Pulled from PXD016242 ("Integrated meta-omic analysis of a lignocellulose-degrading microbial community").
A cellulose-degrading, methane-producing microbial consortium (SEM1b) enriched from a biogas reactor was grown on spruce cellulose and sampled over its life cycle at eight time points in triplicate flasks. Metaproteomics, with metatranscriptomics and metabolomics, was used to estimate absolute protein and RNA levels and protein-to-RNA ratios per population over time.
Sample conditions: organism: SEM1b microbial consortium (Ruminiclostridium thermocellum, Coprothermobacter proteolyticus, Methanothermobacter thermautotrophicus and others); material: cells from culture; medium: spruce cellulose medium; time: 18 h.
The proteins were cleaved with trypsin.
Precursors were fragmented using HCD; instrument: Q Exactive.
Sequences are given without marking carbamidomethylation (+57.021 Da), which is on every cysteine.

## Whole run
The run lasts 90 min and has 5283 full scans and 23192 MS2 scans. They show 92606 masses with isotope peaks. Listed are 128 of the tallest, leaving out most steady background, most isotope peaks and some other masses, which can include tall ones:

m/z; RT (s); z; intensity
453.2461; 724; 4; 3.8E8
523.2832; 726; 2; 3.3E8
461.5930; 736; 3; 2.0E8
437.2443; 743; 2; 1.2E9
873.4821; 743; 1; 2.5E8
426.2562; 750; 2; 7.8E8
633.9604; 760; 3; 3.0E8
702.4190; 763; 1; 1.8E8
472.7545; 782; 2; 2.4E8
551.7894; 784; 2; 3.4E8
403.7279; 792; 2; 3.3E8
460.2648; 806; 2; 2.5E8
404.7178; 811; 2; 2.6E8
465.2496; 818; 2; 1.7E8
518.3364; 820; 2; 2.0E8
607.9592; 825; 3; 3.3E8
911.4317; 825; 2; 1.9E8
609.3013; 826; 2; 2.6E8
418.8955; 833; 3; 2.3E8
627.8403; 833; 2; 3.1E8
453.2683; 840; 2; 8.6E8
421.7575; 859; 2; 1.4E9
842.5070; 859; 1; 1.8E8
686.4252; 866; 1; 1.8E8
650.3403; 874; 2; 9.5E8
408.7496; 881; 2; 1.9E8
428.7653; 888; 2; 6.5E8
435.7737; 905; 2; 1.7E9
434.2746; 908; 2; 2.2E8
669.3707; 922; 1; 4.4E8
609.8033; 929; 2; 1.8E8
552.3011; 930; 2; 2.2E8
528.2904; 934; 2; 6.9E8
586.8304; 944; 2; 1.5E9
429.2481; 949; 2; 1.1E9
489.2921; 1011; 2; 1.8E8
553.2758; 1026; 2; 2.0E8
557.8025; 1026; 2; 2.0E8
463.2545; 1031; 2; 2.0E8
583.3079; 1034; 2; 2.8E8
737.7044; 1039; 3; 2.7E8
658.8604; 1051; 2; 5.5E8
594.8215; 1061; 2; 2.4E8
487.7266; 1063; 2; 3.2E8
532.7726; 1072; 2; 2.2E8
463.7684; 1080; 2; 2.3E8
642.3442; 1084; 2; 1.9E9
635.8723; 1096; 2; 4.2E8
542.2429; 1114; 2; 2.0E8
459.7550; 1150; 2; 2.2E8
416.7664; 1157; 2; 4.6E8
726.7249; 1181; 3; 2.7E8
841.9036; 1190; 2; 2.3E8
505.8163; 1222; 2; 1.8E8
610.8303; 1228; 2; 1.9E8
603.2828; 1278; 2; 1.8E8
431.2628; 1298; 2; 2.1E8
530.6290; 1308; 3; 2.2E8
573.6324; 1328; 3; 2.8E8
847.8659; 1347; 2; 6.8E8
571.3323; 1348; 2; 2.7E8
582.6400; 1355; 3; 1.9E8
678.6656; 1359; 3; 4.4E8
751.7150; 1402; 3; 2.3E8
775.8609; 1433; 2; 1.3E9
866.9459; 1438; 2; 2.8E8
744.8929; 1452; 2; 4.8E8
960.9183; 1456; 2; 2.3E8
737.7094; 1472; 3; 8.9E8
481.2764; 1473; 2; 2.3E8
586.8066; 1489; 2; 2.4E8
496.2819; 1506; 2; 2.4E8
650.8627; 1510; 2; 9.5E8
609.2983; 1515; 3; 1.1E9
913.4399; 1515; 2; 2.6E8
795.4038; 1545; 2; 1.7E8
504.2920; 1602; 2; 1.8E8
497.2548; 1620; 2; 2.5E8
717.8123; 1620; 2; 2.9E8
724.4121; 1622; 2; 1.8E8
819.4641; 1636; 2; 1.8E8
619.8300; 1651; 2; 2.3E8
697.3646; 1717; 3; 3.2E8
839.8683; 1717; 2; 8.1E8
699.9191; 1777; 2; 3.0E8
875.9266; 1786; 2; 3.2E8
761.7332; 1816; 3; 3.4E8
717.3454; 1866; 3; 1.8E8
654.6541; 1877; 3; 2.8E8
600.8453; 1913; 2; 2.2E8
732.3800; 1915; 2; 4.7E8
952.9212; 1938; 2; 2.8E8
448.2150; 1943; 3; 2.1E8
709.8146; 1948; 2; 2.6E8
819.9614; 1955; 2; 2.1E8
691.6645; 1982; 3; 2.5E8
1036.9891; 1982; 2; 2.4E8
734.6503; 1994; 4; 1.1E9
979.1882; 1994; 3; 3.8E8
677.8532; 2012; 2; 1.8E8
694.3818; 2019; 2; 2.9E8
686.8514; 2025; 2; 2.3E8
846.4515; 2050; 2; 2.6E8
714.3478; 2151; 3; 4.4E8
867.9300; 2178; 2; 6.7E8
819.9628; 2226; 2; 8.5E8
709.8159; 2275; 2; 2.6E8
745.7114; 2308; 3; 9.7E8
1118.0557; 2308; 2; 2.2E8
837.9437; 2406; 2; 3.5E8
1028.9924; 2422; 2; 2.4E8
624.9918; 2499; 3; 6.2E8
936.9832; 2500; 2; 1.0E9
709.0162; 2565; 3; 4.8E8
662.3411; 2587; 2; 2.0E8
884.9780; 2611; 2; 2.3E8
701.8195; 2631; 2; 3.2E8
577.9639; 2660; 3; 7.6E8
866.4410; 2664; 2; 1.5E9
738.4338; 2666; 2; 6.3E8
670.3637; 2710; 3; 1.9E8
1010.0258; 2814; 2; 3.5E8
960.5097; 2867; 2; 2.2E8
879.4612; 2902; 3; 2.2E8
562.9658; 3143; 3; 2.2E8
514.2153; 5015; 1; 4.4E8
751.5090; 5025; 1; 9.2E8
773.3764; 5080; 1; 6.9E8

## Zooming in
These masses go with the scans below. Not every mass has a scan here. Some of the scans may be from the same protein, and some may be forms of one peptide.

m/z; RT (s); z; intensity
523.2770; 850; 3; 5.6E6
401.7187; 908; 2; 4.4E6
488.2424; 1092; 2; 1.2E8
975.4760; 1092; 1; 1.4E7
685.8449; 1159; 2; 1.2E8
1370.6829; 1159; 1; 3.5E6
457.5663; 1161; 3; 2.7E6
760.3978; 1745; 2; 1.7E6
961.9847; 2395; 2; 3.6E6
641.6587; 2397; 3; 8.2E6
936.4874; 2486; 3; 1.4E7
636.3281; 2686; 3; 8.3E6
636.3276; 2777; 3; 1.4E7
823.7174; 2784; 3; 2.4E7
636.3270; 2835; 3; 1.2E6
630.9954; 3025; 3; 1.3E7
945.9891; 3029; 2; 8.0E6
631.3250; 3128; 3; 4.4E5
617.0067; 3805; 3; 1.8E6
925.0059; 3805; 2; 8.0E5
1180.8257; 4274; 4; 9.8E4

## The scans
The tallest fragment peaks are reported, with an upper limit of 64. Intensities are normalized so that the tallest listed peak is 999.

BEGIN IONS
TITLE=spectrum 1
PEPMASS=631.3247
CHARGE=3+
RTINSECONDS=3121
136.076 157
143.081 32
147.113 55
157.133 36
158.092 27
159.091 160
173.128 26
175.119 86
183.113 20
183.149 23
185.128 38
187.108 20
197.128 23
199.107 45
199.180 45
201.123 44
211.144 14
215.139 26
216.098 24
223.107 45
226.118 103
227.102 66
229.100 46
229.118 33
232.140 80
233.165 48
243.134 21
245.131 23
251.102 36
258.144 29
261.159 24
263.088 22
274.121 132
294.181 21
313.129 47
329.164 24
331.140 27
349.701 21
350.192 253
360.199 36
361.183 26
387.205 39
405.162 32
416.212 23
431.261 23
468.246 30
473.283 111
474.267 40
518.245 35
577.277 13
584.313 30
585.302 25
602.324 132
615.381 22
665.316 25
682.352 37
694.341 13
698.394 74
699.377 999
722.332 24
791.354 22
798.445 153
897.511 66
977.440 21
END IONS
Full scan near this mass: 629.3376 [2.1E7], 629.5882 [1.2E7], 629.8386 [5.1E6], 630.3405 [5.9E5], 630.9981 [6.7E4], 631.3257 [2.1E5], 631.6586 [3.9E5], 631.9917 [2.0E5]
Labelled peaks: 175.119 -> y1 +R | 232.140 -> y2 +G | 361.183 -> y3 +Q[Deamidated] | 474.267 -> y4 +I | 602.324 -> y5 +Q | 699.377 -> y6 +P | 350.192 -> y6++ | 798.445 -> y7 +V | 897.511 -> y8 +V | 143.081 -> b2 +AA | 274.121 -> b3 +M | 405.162 -> b4 +M | 518.245 -> b5 +L | 665.316 -> b6 +F | 722.332 -> b7 +G | 158.092 -> y1-NH3 | 585.302 -> y5-NH3 | 682.352 -> y6-NH3 | 791.354 -> b8-H2O | 977.440 -> b9-H2O | 694.341 -> a7 | 197.128 -> VP internal | 215.139 -> IQ[Deamidated]-CO internal | 226.118 -> PQ internal | 233.165 -> LF-CO internal | 243.134 -> IQ[Deamidated] internal | 245.131 -> ML internal | 261.159 -> LF internal | 263.088 -> MM internal | 313.129 -> GSW-H2O internal | 331.140 -> GSW internal | 468.246 -> PQIQ[Deamidated] internal | 159.091 -> imm(W)
Best match: AAMMLFGSWVVPQIQ[Deamidated]GR
How sure: weak, 60%
Could also be: AAMMLFGSWVVPQ[Deamidated]IQGR, very weak, 35%
Too few site-determining ions to place the modification firmly.

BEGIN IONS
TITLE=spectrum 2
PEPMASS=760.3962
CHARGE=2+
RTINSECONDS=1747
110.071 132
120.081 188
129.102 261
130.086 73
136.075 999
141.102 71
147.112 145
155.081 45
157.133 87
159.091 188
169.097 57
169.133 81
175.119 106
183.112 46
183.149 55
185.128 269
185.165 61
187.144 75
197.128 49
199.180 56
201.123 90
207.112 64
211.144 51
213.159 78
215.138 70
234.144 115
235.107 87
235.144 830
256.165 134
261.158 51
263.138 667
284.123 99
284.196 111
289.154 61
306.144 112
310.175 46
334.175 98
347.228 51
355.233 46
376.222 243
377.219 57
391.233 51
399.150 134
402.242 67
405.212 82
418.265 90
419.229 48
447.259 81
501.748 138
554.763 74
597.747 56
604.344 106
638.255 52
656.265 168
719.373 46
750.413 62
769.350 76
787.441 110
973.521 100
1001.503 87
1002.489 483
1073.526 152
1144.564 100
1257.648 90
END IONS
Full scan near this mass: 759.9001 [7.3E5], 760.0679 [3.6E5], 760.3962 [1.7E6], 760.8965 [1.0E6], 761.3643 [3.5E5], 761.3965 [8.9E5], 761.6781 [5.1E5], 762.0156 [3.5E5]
Labelled peaks: 147.112 -> y1 +K | 234.144 -> y2 +S | 347.228 -> y3 +I | 418.265 -> y4 +A | 604.344 -> y5 +W | 719.373 -> y6 +N[Deamidated] | 1002.489 -> y9 +PAD | 501.748 -> y9++ | 1073.526 -> y10 +A | 1144.564 -> y11 +A | 1257.648 -> y12 +L | 263.138 -> b2 +YV | 376.222 -> b3 +L | 447.259 -> b4 +A | 129.102 -> y1-H2O | 130.086 -> y1-NH3 | 235.144 -> a2 | 141.102 -> AP-CO internal | 157.133 -> LA-CO internal | 169.097 -> AP internal | 183.112 -> IS-H2O internal | 185.128 -> LA internal | 185.165 -> VL-CO internal | 201.123 -> IS internal | 213.159 -> VL internal | 256.165 -> LAA internal | 284.123 -> PAD internal | 284.196 -> VLA internal | 355.233 -> VLAA internal | 399.150 -> PADN[Deamidated] internal | 656.265 -> PADN[Deamidated]WA internal | 136.075 -> imm(Y) | 159.091 -> imm(W)
Best match: YVLAAPADN[Deamidated]WAISK
How sure: very strong, 98%

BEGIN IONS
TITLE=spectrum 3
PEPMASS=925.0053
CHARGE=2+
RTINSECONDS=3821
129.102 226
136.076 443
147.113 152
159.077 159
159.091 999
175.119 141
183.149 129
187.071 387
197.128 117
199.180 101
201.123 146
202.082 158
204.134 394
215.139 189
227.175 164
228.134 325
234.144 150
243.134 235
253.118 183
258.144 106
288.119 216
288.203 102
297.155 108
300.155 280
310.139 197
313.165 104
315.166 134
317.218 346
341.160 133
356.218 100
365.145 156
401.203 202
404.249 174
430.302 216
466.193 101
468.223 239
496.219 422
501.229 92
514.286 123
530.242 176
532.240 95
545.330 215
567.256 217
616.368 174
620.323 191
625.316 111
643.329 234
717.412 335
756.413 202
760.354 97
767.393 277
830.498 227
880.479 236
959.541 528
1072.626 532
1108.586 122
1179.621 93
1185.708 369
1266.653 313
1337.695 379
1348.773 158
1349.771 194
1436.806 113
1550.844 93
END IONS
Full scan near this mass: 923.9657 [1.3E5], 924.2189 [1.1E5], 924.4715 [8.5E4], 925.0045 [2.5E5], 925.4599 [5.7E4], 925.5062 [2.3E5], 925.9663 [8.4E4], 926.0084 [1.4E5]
Labelled peaks: 147.113 -> y1 +K | 204.134 -> y2 +G | 317.218 -> y3 +L | 430.302 -> y4 +I | 545.330 -> y5 +D | 616.368 -> y6 +A | 717.412 -> y7 +T | 830.498 -> y8 +I | 959.541 -> y9 +E | 1072.626 -> y10 +I | 1185.708 -> y11 +L | 1348.773 -> y12 +Y | 187.071 -> b2 +GE | 300.155 -> b3 +L | 501.229 -> b5 +NS | 129.102 -> y1-H2O | 760.354 -> b7-NH3 | 159.077 -> a2 | 288.119 -> TAD internal | 297.155 -> LNS-H2O internal | 315.166 -> LNS internal | 356.218 -> LIE internal | 365.145 -> NSY internal | 401.203 -> ITAD internal | 136.076 -> imm(Y) | 1349.771 -> y12 isotope
Best match: GELNSYLIEITADILGK
How sure: very strong, 99%

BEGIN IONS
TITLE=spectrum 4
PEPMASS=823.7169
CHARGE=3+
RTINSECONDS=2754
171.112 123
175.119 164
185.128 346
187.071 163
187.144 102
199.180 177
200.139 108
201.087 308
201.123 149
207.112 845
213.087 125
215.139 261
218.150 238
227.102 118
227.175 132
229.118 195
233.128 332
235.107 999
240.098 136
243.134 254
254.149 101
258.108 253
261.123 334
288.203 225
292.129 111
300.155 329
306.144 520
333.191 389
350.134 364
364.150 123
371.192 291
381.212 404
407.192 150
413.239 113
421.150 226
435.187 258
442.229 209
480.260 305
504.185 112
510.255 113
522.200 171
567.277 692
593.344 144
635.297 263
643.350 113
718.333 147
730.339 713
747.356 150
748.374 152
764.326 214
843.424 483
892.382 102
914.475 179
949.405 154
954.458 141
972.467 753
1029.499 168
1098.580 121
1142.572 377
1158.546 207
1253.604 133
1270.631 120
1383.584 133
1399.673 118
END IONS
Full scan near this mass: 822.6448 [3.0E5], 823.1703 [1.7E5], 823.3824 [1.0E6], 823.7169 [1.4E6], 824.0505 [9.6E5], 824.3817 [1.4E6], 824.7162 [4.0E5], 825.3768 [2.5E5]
Labelled peaks: 218.150 -> y2 +AK | 381.212 -> y3 +Y | 510.255 -> y4 +E | 567.277 -> y5 +G | 730.339 -> y6 +Y | 843.424 -> y7 +L | 972.467 -> y8 +E | 1142.572 -> y10 +GI | 235.107 -> b2 +AY | 306.144 -> b3 +A | 435.187 -> b4 +E | 200.139 -> y2-H2O | 201.123 -> y2-NH3 | 954.458 -> y8-H2O | 1253.604 -> y11-H2O | 748.374 -> y13-H2O++ | 207.112 -> a2 | 407.192 -> a4 | 171.112 -> GI internal | 187.071 -> EG internal | 187.144 -> TL-CO internal | 201.087 -> AE internal | 215.139 -> TL internal | 227.102 -> EP internal | 233.128 -> PY-CO internal | 243.134 -> LE internal | 261.123 -> PY internal | 300.155 -> EGI internal | 350.134 -> YGE internal | 364.150 -> YAE internal | 413.239 -> GIEL internal | 421.150 -> PYC internal | 522.200 -> PYCT internal | 764.326 -> PYCTLE internal
Best match: AYAEPYCTLEEGIELYGEYAK
How sure: strong, 90%

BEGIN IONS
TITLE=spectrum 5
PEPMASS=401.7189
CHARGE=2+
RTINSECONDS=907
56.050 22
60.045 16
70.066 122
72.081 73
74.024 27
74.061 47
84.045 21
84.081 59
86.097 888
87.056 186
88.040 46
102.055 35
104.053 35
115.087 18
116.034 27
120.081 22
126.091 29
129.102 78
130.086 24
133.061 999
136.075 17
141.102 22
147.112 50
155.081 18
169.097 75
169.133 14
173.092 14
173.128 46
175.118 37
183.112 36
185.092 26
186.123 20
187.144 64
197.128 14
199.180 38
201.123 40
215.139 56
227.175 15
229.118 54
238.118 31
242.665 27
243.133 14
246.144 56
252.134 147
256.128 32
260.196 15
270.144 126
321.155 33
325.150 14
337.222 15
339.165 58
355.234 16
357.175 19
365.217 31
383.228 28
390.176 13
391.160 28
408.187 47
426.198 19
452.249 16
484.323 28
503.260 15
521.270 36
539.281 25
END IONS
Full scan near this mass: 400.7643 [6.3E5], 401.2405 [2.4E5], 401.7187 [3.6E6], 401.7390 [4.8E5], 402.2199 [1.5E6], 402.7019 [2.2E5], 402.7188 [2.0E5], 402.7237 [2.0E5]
Labelled peaks: -
Best match: none found

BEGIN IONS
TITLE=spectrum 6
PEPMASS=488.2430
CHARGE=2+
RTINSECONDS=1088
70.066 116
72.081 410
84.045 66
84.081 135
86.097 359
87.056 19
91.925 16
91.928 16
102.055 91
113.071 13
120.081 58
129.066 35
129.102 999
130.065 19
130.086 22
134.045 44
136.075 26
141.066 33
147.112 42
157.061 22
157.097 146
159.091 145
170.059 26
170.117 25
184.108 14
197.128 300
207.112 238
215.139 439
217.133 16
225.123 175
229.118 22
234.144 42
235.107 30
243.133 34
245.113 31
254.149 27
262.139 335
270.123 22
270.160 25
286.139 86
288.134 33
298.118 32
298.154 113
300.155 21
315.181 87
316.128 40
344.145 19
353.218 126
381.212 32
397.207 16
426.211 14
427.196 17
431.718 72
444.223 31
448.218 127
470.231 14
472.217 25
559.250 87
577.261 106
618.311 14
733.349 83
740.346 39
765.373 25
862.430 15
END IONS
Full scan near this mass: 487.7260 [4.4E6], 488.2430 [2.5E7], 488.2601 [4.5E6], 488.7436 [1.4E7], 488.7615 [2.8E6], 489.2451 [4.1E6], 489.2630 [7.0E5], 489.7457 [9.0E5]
Labelled peaks: 134.045 -> y1 +D | 262.139 -> y2 +K | 448.218 -> y3 +W | 577.261 -> y4 +E | 733.349 -> y6 +GV | 243.133 -> b2 +EL | 300.155 -> b3 +G | 245.113 -> y2-NH3 | 559.250 -> y4-H2O | 225.123 -> b2-H2O | 381.212 -> b4-H2O | 102.055 -> a1 | 215.139 -> a2 | 129.102 -> GV-CO internal | 157.097 -> GV internal | 229.118 -> VE internal | 286.139 -> GVE internal | 288.134 -> EW-CO internal | 298.118 -> EW-H2O internal | 315.181 -> WK internal | 316.128 -> EW internal | 426.211 -> EWK-H2O internal | 444.223 -> EWK internal | 472.217 -> GVEW internal | 72.081 -> imm(V) | 84.045 -> imm(E-H2O) | 84.081 -> imm(K-NH3) | 86.097 -> imm(L/I) | 159.091 -> imm(W)
Best match: ELGVEWKD
How sure: very strong, 99%

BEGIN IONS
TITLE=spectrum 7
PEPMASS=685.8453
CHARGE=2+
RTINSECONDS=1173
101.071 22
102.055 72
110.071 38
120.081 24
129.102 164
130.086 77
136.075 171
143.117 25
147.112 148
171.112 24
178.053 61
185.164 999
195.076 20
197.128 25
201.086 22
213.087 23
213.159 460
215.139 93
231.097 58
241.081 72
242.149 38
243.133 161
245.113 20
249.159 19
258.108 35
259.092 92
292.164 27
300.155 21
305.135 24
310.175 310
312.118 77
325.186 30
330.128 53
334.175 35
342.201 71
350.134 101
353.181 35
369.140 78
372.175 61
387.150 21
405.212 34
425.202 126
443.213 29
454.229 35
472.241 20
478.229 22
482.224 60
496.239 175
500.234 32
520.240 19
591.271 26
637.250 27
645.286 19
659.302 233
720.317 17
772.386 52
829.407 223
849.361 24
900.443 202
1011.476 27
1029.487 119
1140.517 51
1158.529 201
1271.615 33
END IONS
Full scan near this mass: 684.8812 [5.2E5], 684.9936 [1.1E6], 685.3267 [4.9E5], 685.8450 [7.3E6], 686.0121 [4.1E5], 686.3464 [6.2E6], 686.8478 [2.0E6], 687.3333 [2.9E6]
Labelled peaks: 147.112 -> y1 +K | 310.175 -> y2 +Y | 425.202 -> y3 +D | 496.239 -> y4 +A | 659.302 -> y5 +Y | 772.386 -> y6 +L | 829.407 -> y7 +G | 900.443 -> y8 +A | 1029.487 -> y9 +E | 1158.529 -> y10 +E | 1271.615 -> y11 +L | 213.159 -> b2 +VL | 342.201 -> b3 +E | 129.102 -> y1-H2O | 130.086 -> y1-NH3 | 292.164 -> y2-H2O | 478.229 -> y4-H2O | 1011.476 -> y9-H2O | 1140.517 -> y10-H2O | 185.164 -> a2 | 143.117 -> GL-CO internal | 171.112 -> GL internal | 201.086 -> EA internal | 215.139 -> LE-CO internal | 231.097 -> EE-CO internal | 241.081 -> EE-H2O internal | 242.149 -> AGL internal | 243.133 -> LE internal | 258.108 -> EAG internal | 259.092 -> EE internal | 312.118 -> EEA-H2O internal | 330.128 -> EEA internal | 334.175 -> GLY internal | 350.134 -> YAD internal | 372.175 -> LEE internal | 387.150 -> EEAG internal | 405.212 -> AGLY internal | 443.213 -> LEEA internal | 102.055 -> imm(E) | 136.075 -> imm(Y)
Best match: VLEEAGLYADYK
How sure: very strong, 99%

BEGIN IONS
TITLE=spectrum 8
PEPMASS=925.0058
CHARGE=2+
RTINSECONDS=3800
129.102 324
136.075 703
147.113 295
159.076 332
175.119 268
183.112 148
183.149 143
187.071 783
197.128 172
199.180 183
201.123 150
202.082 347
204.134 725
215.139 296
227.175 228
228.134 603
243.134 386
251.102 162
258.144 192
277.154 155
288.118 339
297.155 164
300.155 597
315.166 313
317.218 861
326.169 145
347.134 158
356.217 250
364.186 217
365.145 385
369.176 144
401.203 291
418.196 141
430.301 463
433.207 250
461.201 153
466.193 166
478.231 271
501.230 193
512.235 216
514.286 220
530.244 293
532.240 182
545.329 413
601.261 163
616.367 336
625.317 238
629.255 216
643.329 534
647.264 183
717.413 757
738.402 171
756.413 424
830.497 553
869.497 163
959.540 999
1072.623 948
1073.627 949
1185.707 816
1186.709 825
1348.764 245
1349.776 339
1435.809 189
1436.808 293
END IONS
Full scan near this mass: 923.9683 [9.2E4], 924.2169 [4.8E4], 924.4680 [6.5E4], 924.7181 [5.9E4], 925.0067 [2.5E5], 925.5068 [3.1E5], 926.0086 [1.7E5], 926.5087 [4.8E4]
Same precursor as scan 3 and at about the same time. Shared peaks include that scan's y5, y6, y7, y8, y9, y10, y11 and y12.
Labelled peaks: 147.113 -> y1 +K | 204.134 -> y2 +G | 317.218 -> y3 +L | 430.301 -> y4 +I | 545.329 -> y5 +D | 616.367 -> y6 +A | 717.413 -> y7 +T | 830.497 -> y8 +I | 959.540 -> y9 +E | 1072.623 -> y10 +I | 1185.707 -> y11 +L | 1348.764 -> y12 +Y | 1435.809 -> y13 +S | 187.071 -> b2 +GE | 300.155 -> b3 +L | 501.230 -> b5 +NS | 129.102 -> y1-H2O | 647.264 -> b6-NH3 | 159.076 -> a2 | 197.128 -> IT-H2O internal | 199.180 -> LI-CO internal | 202.082 -> NS internal | 215.139 -> IT internal | 227.175 -> LI internal | 228.134 -> LN internal | 243.134 -> EL internal | 251.102 -> SY internal | 277.154 -> YL internal | 288.118 -> TAD internal | 297.155 -> LNS-H2O internal | 315.166 -> LNS internal | 347.134 -> NSY-H2O internal | 356.217 -> LIE internal | 364.186 -> SYL internal | 365.145 -> NSY internal | 401.203 -> ITAD internal | 478.231 -> LNSY internal | 136.075 -> imm(Y) | 1073.627 -> y10 isotope | 1186.709 -> y11 isotope | 1349.776 -> y12 isotope | 1436.808 -> y13 isotope
Best match: GELNSYLIEITADILGK
How sure: very strong, 99%

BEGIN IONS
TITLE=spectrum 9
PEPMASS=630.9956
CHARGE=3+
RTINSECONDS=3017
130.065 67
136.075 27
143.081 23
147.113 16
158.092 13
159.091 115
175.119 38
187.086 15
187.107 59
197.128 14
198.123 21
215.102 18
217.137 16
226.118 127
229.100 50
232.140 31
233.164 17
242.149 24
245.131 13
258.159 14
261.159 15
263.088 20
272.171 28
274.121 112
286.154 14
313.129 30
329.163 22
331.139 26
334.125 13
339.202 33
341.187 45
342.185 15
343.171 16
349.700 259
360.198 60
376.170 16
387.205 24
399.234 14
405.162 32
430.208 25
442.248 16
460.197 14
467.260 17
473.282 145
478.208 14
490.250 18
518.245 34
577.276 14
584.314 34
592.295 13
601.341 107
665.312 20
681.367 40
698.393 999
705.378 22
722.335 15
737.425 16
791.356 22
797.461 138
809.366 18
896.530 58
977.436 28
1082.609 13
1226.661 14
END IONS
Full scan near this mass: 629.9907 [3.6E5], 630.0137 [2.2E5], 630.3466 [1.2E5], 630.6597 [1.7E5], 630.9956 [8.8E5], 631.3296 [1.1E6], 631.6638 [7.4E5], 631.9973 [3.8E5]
Labelled peaks: 175.119 -> y1 +R | 232.140 -> y2 +G | 360.198 -> y3 +Q | 473.282 -> y4 +I | 601.341 -> y5 +Q | 698.393 -> y6 +P | 349.700 -> y6++ | 797.461 -> y7 +V | 399.234 -> y7++ | 896.530 -> y8 +V | 1082.609 -> y9 +W | 1226.661 -> y11 +GS | 143.081 -> b2 +AA | 274.121 -> b3 +M | 405.162 -> b4 +M | 518.245 -> b5 +L | 665.312 -> b6 +F | 722.335 -> b7 +G | 809.366 -> b8 +S | 158.092 -> y1-NH3 | 342.185 -> y3-H2O | 343.171 -> y3-NH3 | 584.314 -> y5-NH3 | 681.367 -> y6-NH3 | 341.187 -> y6-NH3++ | 791.356 -> b8-H2O | 977.436 -> b9-H2O | 490.250 -> a5 | 197.128 -> VP internal | 198.123 -> PQ-CO internal | 217.137 -> ML-CO internal | 226.118 -> PQ internal | 233.164 -> LF-CO internal | 242.149 -> QI internal | 245.131 -> ML internal | 258.159 -> WV-CO internal | 261.159 -> LF internal | 263.088 -> MM internal | 286.154 -> WV internal | 313.129 -> GSW-H2O internal | 331.139 -> GSW internal | 334.125 -> AMM internal | 339.202 -> PQI internal | 376.170 -> MML internal | 430.208 -> GSWV internal | 467.260 -> PQIQ internal | 478.208 -> FGSW internal | 159.091 -> imm(W)
Best match: AAMMLFGSWVVPQIQGR
How sure: very strong, 99%

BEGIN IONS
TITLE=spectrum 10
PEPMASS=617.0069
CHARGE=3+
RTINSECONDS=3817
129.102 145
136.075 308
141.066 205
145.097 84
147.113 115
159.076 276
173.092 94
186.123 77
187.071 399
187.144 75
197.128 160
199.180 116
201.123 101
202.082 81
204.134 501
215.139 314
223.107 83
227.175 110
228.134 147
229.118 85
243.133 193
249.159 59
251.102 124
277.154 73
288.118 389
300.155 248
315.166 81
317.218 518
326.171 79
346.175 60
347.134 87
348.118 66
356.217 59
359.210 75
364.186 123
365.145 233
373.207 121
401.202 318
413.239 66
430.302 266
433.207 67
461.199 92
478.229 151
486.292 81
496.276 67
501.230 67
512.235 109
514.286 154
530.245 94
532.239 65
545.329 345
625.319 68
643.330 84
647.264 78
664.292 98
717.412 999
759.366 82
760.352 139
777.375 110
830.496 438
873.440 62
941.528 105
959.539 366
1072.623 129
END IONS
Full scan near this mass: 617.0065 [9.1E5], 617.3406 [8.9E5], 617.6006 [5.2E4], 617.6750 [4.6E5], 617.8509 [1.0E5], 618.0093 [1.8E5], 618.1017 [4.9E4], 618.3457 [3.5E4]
The same neutral mass as scan 8, in a different charge state and at about the same time. The peaks in common include that scan's y2, y3, y4, y5, y7, y8, y9 and y10.
Labelled peaks: 147.113 -> y1 +K | 204.134 -> y2 +G | 317.218 -> y3 +L | 430.302 -> y4 +I | 545.329 -> y5 +D | 717.412 -> y7 +TA | 359.210 -> y7++ | 830.496 -> y8 +I | 959.539 -> y9 +E | 1072.623 -> y10 +I | 187.071 -> b2 +GE | 300.155 -> b3 +L | 501.230 -> b5 +NS | 664.292 -> b6 +Y | 777.375 -> b7 +L | 129.102 -> y1-H2O | 186.123 -> y2-H2O | 941.528 -> y9-H2O | 647.264 -> b6-NH3 | 759.366 -> b7-H2O | 760.352 -> b7-NH3 | 873.440 -> b8-NH3 | 159.076 -> a2 | 145.097 -> TA-CO internal | 173.092 -> TA internal | 187.144 -> IT-CO internal | 197.128 -> IT-H2O internal | 199.180 -> LI-CO internal | 201.123 -> DI-CO internal | 202.082 -> NS internal | 215.139 -> IT internal | 223.107 -> SY-CO internal | 227.175 -> LI internal | 228.134 -> LN internal | 229.118 -> DI internal | 243.133 -> EL internal | 249.159 -> YL-CO internal | 251.102 -> SY internal | 277.154 -> YL internal | 288.118 -> TAD internal | 315.166 -> LNS internal | 346.175 -> SYL-H2O internal | 347.134 -> NSY-H2O internal | 356.217 -> LIE internal | 364.186 -> SYL internal | 365.145 -> NSY internal | 401.202 -> ITAD internal | 413.239 -> ADIL internal | 478.229 -> LNSY internal | 136.075 -> imm(Y)
Best match: GELNSYLIEITADILGK
How sure: very strong, 99%

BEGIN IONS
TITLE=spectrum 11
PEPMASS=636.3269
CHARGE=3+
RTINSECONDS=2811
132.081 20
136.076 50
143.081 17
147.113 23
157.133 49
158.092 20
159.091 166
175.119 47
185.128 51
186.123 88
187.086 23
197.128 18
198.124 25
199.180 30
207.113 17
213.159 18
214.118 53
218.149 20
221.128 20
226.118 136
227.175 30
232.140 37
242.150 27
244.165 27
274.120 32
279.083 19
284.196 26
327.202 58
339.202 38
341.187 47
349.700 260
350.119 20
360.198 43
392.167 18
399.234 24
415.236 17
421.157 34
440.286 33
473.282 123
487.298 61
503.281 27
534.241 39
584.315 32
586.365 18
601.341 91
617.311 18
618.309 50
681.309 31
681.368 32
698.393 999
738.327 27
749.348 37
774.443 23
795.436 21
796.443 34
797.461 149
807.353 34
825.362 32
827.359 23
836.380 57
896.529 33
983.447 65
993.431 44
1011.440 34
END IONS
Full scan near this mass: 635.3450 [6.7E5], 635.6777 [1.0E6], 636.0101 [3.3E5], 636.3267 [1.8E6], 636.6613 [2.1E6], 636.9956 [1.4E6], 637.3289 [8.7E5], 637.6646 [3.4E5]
Against scan 9, this peptide measures about 15.99 Da heavier. Shared peaks include that scan's y3, y4, y5, y6, y6++, y7, y7++ and y8. Shifted by that mass: scan 9's b4 to 421.157, b5 to 534.241, b6 to 681.309, b7 to 738.327, b8 to 825.362.
Labelled peaks: 175.119 -> y1 +R | 232.140 -> y2 +G | 360.198 -> y3 +Q | 473.282 -> y4 +I | 601.341 -> y5 +Q | 698.393 -> y6 +P | 349.700 -> y6++ | 797.461 -> y7 +V | 399.234 -> y7++ | 896.529 -> y8 +V | 143.081 -> b2 +AA | 274.120 -> b3 +M | 421.157 -> b4 +M[Oxidation] | 534.241 -> b5 +L | 681.309 -> b6 +F | 738.327 -> b7 +G | 825.362 -> b8 +S | 1011.440 -> b9 +W | 158.092 -> y1-NH3 | 584.315 -> y5-NH3 | 681.368 -> y6-NH3 | 341.187 -> y6-NH3++ | 617.311 -> b6-CH4SO | 807.353 -> b8-H2O | 993.431 -> b9-H2O | 983.447 -> a9 | 197.128 -> VP internal | 198.124 -> PQ-CO internal | 226.118 -> PQ internal | 242.150 -> QI internal | 279.083 -> MM[Oxidation] internal | 339.202 -> PQI internal | 350.119 -> AMM[Oxidation] internal | 392.167 -> MM[Oxidation]L internal | 159.091 -> imm(W)
Best match: AAMM[Oxidation]LFGSWVVPQIQGR
How sure: strong, 90%
Could also be: AAM[Oxidation]MLFGSWVVPQIQGR, very weak, 5%
Too few site-determining ions to place the modification firmly.

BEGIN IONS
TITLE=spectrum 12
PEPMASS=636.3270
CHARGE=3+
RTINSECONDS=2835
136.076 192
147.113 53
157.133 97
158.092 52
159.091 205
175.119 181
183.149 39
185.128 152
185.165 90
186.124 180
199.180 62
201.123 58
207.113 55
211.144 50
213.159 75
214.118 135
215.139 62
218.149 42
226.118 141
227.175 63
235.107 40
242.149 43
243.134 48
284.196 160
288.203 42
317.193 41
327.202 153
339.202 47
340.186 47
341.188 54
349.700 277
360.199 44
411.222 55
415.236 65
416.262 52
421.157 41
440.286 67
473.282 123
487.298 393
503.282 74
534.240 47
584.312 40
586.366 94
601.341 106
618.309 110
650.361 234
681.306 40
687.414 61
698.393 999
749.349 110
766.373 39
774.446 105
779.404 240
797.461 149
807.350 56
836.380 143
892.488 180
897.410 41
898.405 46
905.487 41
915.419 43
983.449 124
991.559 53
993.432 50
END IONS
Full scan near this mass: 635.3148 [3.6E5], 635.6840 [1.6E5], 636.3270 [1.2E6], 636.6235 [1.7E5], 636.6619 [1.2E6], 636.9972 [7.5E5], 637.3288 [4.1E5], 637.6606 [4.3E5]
The same precursor as scan 11 and at about the same time. Shared peaks include scan 11's b6, y1, y3, y4, y5, y6, y6++ and y7.
Labelled peaks: 175.119 -> y1 +R | 360.199 -> y3 +QG | 473.282 -> y4 +I | 601.341 -> y5 +Q | 698.393 -> y6 +P | 349.700 -> y6++ | 797.461 -> y7 +V | 421.157 -> b4 | 534.240 -> b5 +L | 681.306 -> b6 +F | 158.092 -> y1-NH3 | 584.312 -> y5-NH3 | 341.188 -> y6-NH3++ | 807.350 -> b8-H2O | 993.432 -> b9-H2O | 339.202 -> PQI internal | 159.091 -> imm(W)
Best match: AAMM[Oxidation]LFGSWVVPQIQGR
How sure: weak, 60%
Could also be: AAM[Oxidation]MLFGSWVVPQIQGR, very weak, 35%
Too few site-determining ions to place the modification firmly.
Probably co-isolated: TGNTPLEAMVIEYAQLR (3+, m/z 636.00): 288.203 -> y2 | 416.262 -> y3 | 487.298 -> y4 | 650.361 -> y5 | 779.404 -> y6 | 892.488 -> y7 | 915.419 -> b9 | 991.559 -> y8

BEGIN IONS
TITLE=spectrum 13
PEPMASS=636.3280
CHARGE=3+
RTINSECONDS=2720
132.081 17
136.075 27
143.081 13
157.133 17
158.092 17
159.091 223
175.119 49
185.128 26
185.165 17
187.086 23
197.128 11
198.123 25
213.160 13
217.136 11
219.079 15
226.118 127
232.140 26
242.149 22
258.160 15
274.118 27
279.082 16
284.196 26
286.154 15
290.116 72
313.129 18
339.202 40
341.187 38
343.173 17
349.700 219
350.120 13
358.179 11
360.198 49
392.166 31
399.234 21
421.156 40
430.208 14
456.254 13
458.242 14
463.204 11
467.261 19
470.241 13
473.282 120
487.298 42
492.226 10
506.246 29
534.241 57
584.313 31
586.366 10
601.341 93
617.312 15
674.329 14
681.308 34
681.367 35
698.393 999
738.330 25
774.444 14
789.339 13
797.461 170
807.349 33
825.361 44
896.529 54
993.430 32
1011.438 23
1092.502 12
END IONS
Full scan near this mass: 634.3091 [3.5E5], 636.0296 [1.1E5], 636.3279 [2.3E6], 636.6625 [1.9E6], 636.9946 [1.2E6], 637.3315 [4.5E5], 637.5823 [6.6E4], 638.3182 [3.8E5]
The same precursor as scan 11, but 2 min earlier. A modification may sit on another residue here, which would move the fragments between the two sites. Recurring here: that scan's y3, y4, y5, y6, y6++, y7, y7++ and y8.
Labelled peaks: 175.119 -> y1 +R | 232.140 -> y2 +G | 360.198 -> y3 +Q | 473.282 -> y4 +I | 601.341 -> y5 +Q | 698.393 -> y6 +P | 349.700 -> y6++ | 797.461 -> y7 +V | 399.234 -> y7++ | 896.529 -> y8 +V | 143.081 -> b2 +AA | 290.116 -> b3 +M[Oxidation] | 421.156 -> b4 +M | 534.241 -> b5 +L | 681.308 -> b6 +F | 738.330 -> b7 +G | 825.361 -> b8 +S | 1011.438 -> b9 +W | 158.092 -> y1-NH3 | 343.173 -> y3-NH3 | 456.254 -> y4-NH3 | 584.313 -> y5-NH3 | 681.367 -> y6-NH3 | 341.187 -> y6-NH3++ | 226.118 -> b3-CH4SO | 470.241 -> b5-CH4SO | 617.312 -> b6-CH4SO | 674.329 -> b7-CH4SO | 807.349 -> b8-H2O | 993.430 -> b9-H2O | 1092.502 -> b10-H2O | 506.246 -> a5 | 197.128 -> VP internal | 219.079 -> AM[Oxidation] internal | 242.149 -> QI internal | 258.160 -> WV-CO internal | 274.118 -> SW internal | 279.082 -> M[Oxidation]M internal | 286.154 -> WV internal | 339.202 -> PQI internal | 350.120 -> AM[Oxidation]M internal | 392.166 -> M[Oxidation]ML internal | 430.208 -> GSWV internal | 463.204 -> AM[Oxidation]ML internal | 467.261 -> PQIQ internal | 159.091 -> imm(W)
Best match: AAM[Oxidation]MLFGSWVVPQIQGR
How sure: strong, 85%
Could also be: AAMM[Oxidation]LFGSWVVPQIQGR, very weak, 15%
Too few site-determining ions to place the modification firmly.

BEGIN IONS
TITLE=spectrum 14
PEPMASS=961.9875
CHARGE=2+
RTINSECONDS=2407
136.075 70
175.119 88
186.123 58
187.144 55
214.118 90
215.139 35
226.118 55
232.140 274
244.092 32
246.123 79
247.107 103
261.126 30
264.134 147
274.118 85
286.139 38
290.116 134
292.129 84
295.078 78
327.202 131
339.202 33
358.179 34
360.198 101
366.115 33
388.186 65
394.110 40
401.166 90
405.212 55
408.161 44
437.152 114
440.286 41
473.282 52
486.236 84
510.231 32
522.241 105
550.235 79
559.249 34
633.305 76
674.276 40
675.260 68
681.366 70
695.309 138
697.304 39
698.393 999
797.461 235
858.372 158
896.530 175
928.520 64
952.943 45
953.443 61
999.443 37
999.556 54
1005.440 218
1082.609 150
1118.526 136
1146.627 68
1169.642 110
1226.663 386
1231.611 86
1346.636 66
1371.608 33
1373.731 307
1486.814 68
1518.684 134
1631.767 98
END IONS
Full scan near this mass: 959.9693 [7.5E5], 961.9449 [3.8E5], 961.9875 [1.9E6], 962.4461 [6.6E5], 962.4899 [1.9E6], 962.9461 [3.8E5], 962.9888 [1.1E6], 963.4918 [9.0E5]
Against scan 13, the neutral mass is about 16.00 Da heavier. Recurring here: scan 13's b3, y1, y2, y3, y4, y6, y7 and y8. Moved by the same mass: that scan's b4 to 437.152, b5 to 550.235, b6 to 697.304.
Labelled peaks: 175.119 -> y1 +R | 232.140 -> y2 +G | 360.198 -> y3 +Q | 473.282 -> y4 +I | 698.393 -> y6 +PQ | 797.461 -> y7 +V | 896.530 -> y8 +V | 1082.609 -> y9 +W | 1169.642 -> y10 +S | 1226.663 -> y11 +G | 1373.731 -> y12 +F | 1486.814 -> y13 +L | 290.116 -> b3 +AAM[Oxidation] | 437.152 -> b4 +M[Oxidation] | 550.235 -> b5 +L | 697.304 -> b6 +F | 681.366 -> y6-NH3 | 226.118 -> b3-CH4SO | 486.236 -> b5-CH4SO | 633.305 -> b6-CH4SO | 522.241 -> a5 | 246.123 -> SW-CO internal | 261.126 -> M[Oxidation]L internal | 274.118 -> SW internal | 292.129 -> FGS internal | 295.078 -> M[Oxidation]M[Oxidation] internal | 339.202 -> PQI internal | 366.115 -> AM[Oxidation]M[Oxidation] internal | 405.212 -> LFGS internal | 408.161 -> M[Oxidation]M[Oxidation]L internal
Best match: AAM[Oxidation]M[Oxidation]LFGSWVVPQIQGR
How sure: very strong, 99%
Probably co-isolated: NVLIITDGVFSM[Oxidation]DGDIAK (2+, m/z 962.49): 214.118 -> b2 | 327.202 -> b3 | 440.286 -> b4 | 999.443 -> y9 | 1371.608 -> y13

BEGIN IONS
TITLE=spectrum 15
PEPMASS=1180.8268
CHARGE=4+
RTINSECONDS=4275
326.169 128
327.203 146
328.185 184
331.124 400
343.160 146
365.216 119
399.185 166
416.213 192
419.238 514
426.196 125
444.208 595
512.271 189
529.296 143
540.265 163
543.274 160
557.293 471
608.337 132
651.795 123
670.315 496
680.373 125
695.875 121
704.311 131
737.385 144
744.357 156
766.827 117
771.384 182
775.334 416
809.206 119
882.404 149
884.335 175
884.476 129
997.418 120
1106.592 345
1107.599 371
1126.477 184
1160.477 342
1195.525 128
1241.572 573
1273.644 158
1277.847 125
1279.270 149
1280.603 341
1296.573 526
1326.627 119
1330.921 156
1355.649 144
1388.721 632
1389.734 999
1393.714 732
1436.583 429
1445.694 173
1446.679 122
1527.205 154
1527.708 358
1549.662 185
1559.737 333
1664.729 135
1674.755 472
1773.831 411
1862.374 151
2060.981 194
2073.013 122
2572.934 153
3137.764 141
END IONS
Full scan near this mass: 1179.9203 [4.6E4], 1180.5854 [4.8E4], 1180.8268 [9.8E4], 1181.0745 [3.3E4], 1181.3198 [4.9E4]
Labelled peaks: -
Best match: unidentified

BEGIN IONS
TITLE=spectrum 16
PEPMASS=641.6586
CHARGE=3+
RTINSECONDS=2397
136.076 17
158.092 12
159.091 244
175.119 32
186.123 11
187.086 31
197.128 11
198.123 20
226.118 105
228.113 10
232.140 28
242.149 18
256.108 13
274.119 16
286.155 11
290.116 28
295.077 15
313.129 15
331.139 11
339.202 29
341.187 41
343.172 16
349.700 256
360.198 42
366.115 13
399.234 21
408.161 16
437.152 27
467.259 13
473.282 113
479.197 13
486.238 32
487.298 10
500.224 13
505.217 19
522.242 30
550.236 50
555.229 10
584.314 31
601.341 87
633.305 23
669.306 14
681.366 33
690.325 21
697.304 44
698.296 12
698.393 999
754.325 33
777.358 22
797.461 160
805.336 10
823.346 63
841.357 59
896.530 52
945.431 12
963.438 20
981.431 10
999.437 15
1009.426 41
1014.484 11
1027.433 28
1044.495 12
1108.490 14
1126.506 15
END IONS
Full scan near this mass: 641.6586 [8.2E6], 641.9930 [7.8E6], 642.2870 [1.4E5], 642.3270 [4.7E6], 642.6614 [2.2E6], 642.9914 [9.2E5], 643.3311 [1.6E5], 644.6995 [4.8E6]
Same neutral mass as scan 14, in a different charge state and at about the same time. The peaks in common include scan 14's b6, y1, y2, y3, y4, y6, y7 and y8.
Labelled peaks: 175.119 -> y1 +R | 232.140 -> y2 +G | 360.198 -> y3 +Q | 473.282 -> y4 +I | 601.341 -> y5 +Q | 698.393 -> y6 +P | 349.700 -> y6++ | 797.461 -> y7 +V | 399.234 -> y7++ | 896.530 -> y8 +V | 290.116 -> b3 +AAM[Oxidation] | 437.152 -> b4 +M[Oxidation] | 550.236 -> b5 +L | 697.304 -> b6 +F | 754.325 -> b7 +G | 841.357 -> b8 +S | 1027.433 -> b9 +W | 1126.506 -> b10 +V | 158.092 -> y1-NH3 | 343.172 -> y3-NH3 | 584.314 -> y5-NH3 | 681.366 -> y6-NH3 | 341.187 -> y6-NH3++ | 226.118 -> b3-CH4SO | 486.238 -> b5-CH4SO | 633.305 -> b6-CH4SO | 690.325 -> b7-CH4SO | 777.358 -> b8-CH4SO | 823.346 -> b8-H2O | 963.438 -> b9-CH4SO | 1009.426 -> b9-H2O | 1108.490 -> b10-H2O | 522.242 -> a5 | 669.306 -> a6 | 999.437 -> a9 | 197.128 -> VP internal | 242.149 -> QI internal | 256.108 -> SW-H2O internal | 274.119 -> SW internal | 286.155 -> WV internal | 295.077 -> M[Oxidation]M[Oxidation] internal | 313.129 -> GSW-H2O internal | 331.139 -> GSW internal | 339.202 -> PQI internal | 366.115 -> AM[Oxidation]M[Oxidation] internal | 408.161 -> M[Oxidation]M[Oxidation]L internal | 467.259 -> PQIQ internal | 479.197 -> AM[Oxidation]M[Oxidation]L internal | 555.229 -> M[Oxidation]M[Oxidation]LF internal | 159.091 -> imm(W)
Best match: AAM[Oxidation]M[Oxidation]LFGSWVVPQIQGR
How sure: very strong, 99%

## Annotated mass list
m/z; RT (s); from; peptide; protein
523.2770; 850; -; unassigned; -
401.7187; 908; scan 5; unassigned; -
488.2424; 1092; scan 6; ELGVEWKD; Extracellular solute-binding protein family 1 (L7VLV4)
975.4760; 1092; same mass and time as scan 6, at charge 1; ELGVEWKD; Extracellular solute-binding protein family 1 (L7VLV4)
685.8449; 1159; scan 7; VLEEAGLYADYK; Extracellular solute-binding protein family 1 (L7VLV4)
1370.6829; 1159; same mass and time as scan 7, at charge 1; VLEEAGLYADYK; Extracellular solute-binding protein family 1 (L7VLV4)
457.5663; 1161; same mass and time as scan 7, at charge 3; VLEEAGLYADYK; Extracellular solute-binding protein family 1 (L7VLV4)
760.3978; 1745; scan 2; YVLAAPADN[Deamidated]WAISK; Extracellular solute-binding protein family 1 (L7VLV4)
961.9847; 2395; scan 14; AAM[Oxidation]M[Oxidation]LFGSWVVPQIQGR; Extracellular solute-binding protein family 1 (L7VLV4)
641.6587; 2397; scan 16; AAM[Oxidation]M[Oxidation]LFGSWVVPQIQGR; Extracellular solute-binding protein family 1 (L7VLV4)
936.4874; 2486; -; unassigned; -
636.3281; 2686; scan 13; AAM[Oxidation]MLFGSWVVPQIQGR (site uncertain); Extracellular solute-binding protein family 1 (L7VLV4)
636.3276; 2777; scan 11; AAMM[Oxidation]LFGSWVVPQIQGR (site uncertain); Extracellular solute-binding protein family 1 (L7VLV4)
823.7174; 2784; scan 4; AYAEPYCTLEEGIELYGEYAK; Extracellular solute-binding protein family 1 (L7VLV4)
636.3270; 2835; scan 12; AAMM[Oxidation]LFGSWVVPQIQGR (site uncertain); Extracellular solute-binding protein family 1 (L7VLV4)
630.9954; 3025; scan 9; AAMMLFGSWVVPQIQGR; Extracellular solute-binding protein family 1 (L7VLV4)
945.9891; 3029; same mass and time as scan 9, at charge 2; AAMMLFGSWVVPQIQGR; Extracellular solute-binding protein family 1 (L7VLV4)
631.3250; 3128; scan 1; AAMMLFGSWVVPQIQ[Deamidated]GR (site uncertain); Extracellular solute-binding protein family 1 (L7VLV4)
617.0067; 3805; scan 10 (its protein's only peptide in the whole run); GELNSYLIEITADILGK; gndA (rests on one peptide)
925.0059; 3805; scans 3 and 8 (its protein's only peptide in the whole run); GELNSYLIEITADILGK; gndA (rests on one peptide)
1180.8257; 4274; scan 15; unassigned; -

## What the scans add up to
- Scans 1, 2, 4, 6, 7, 9, 11, 12, 13, 14 and 16: 5 peptides of Extracellular solute-binding protein family 1 (Cst_c04690, L7VLV4, Thermoclostridium stercorarium). These scans cover residues 138-158, 296-312, 335-348, 420-431 and 468-475 of its 475 residues.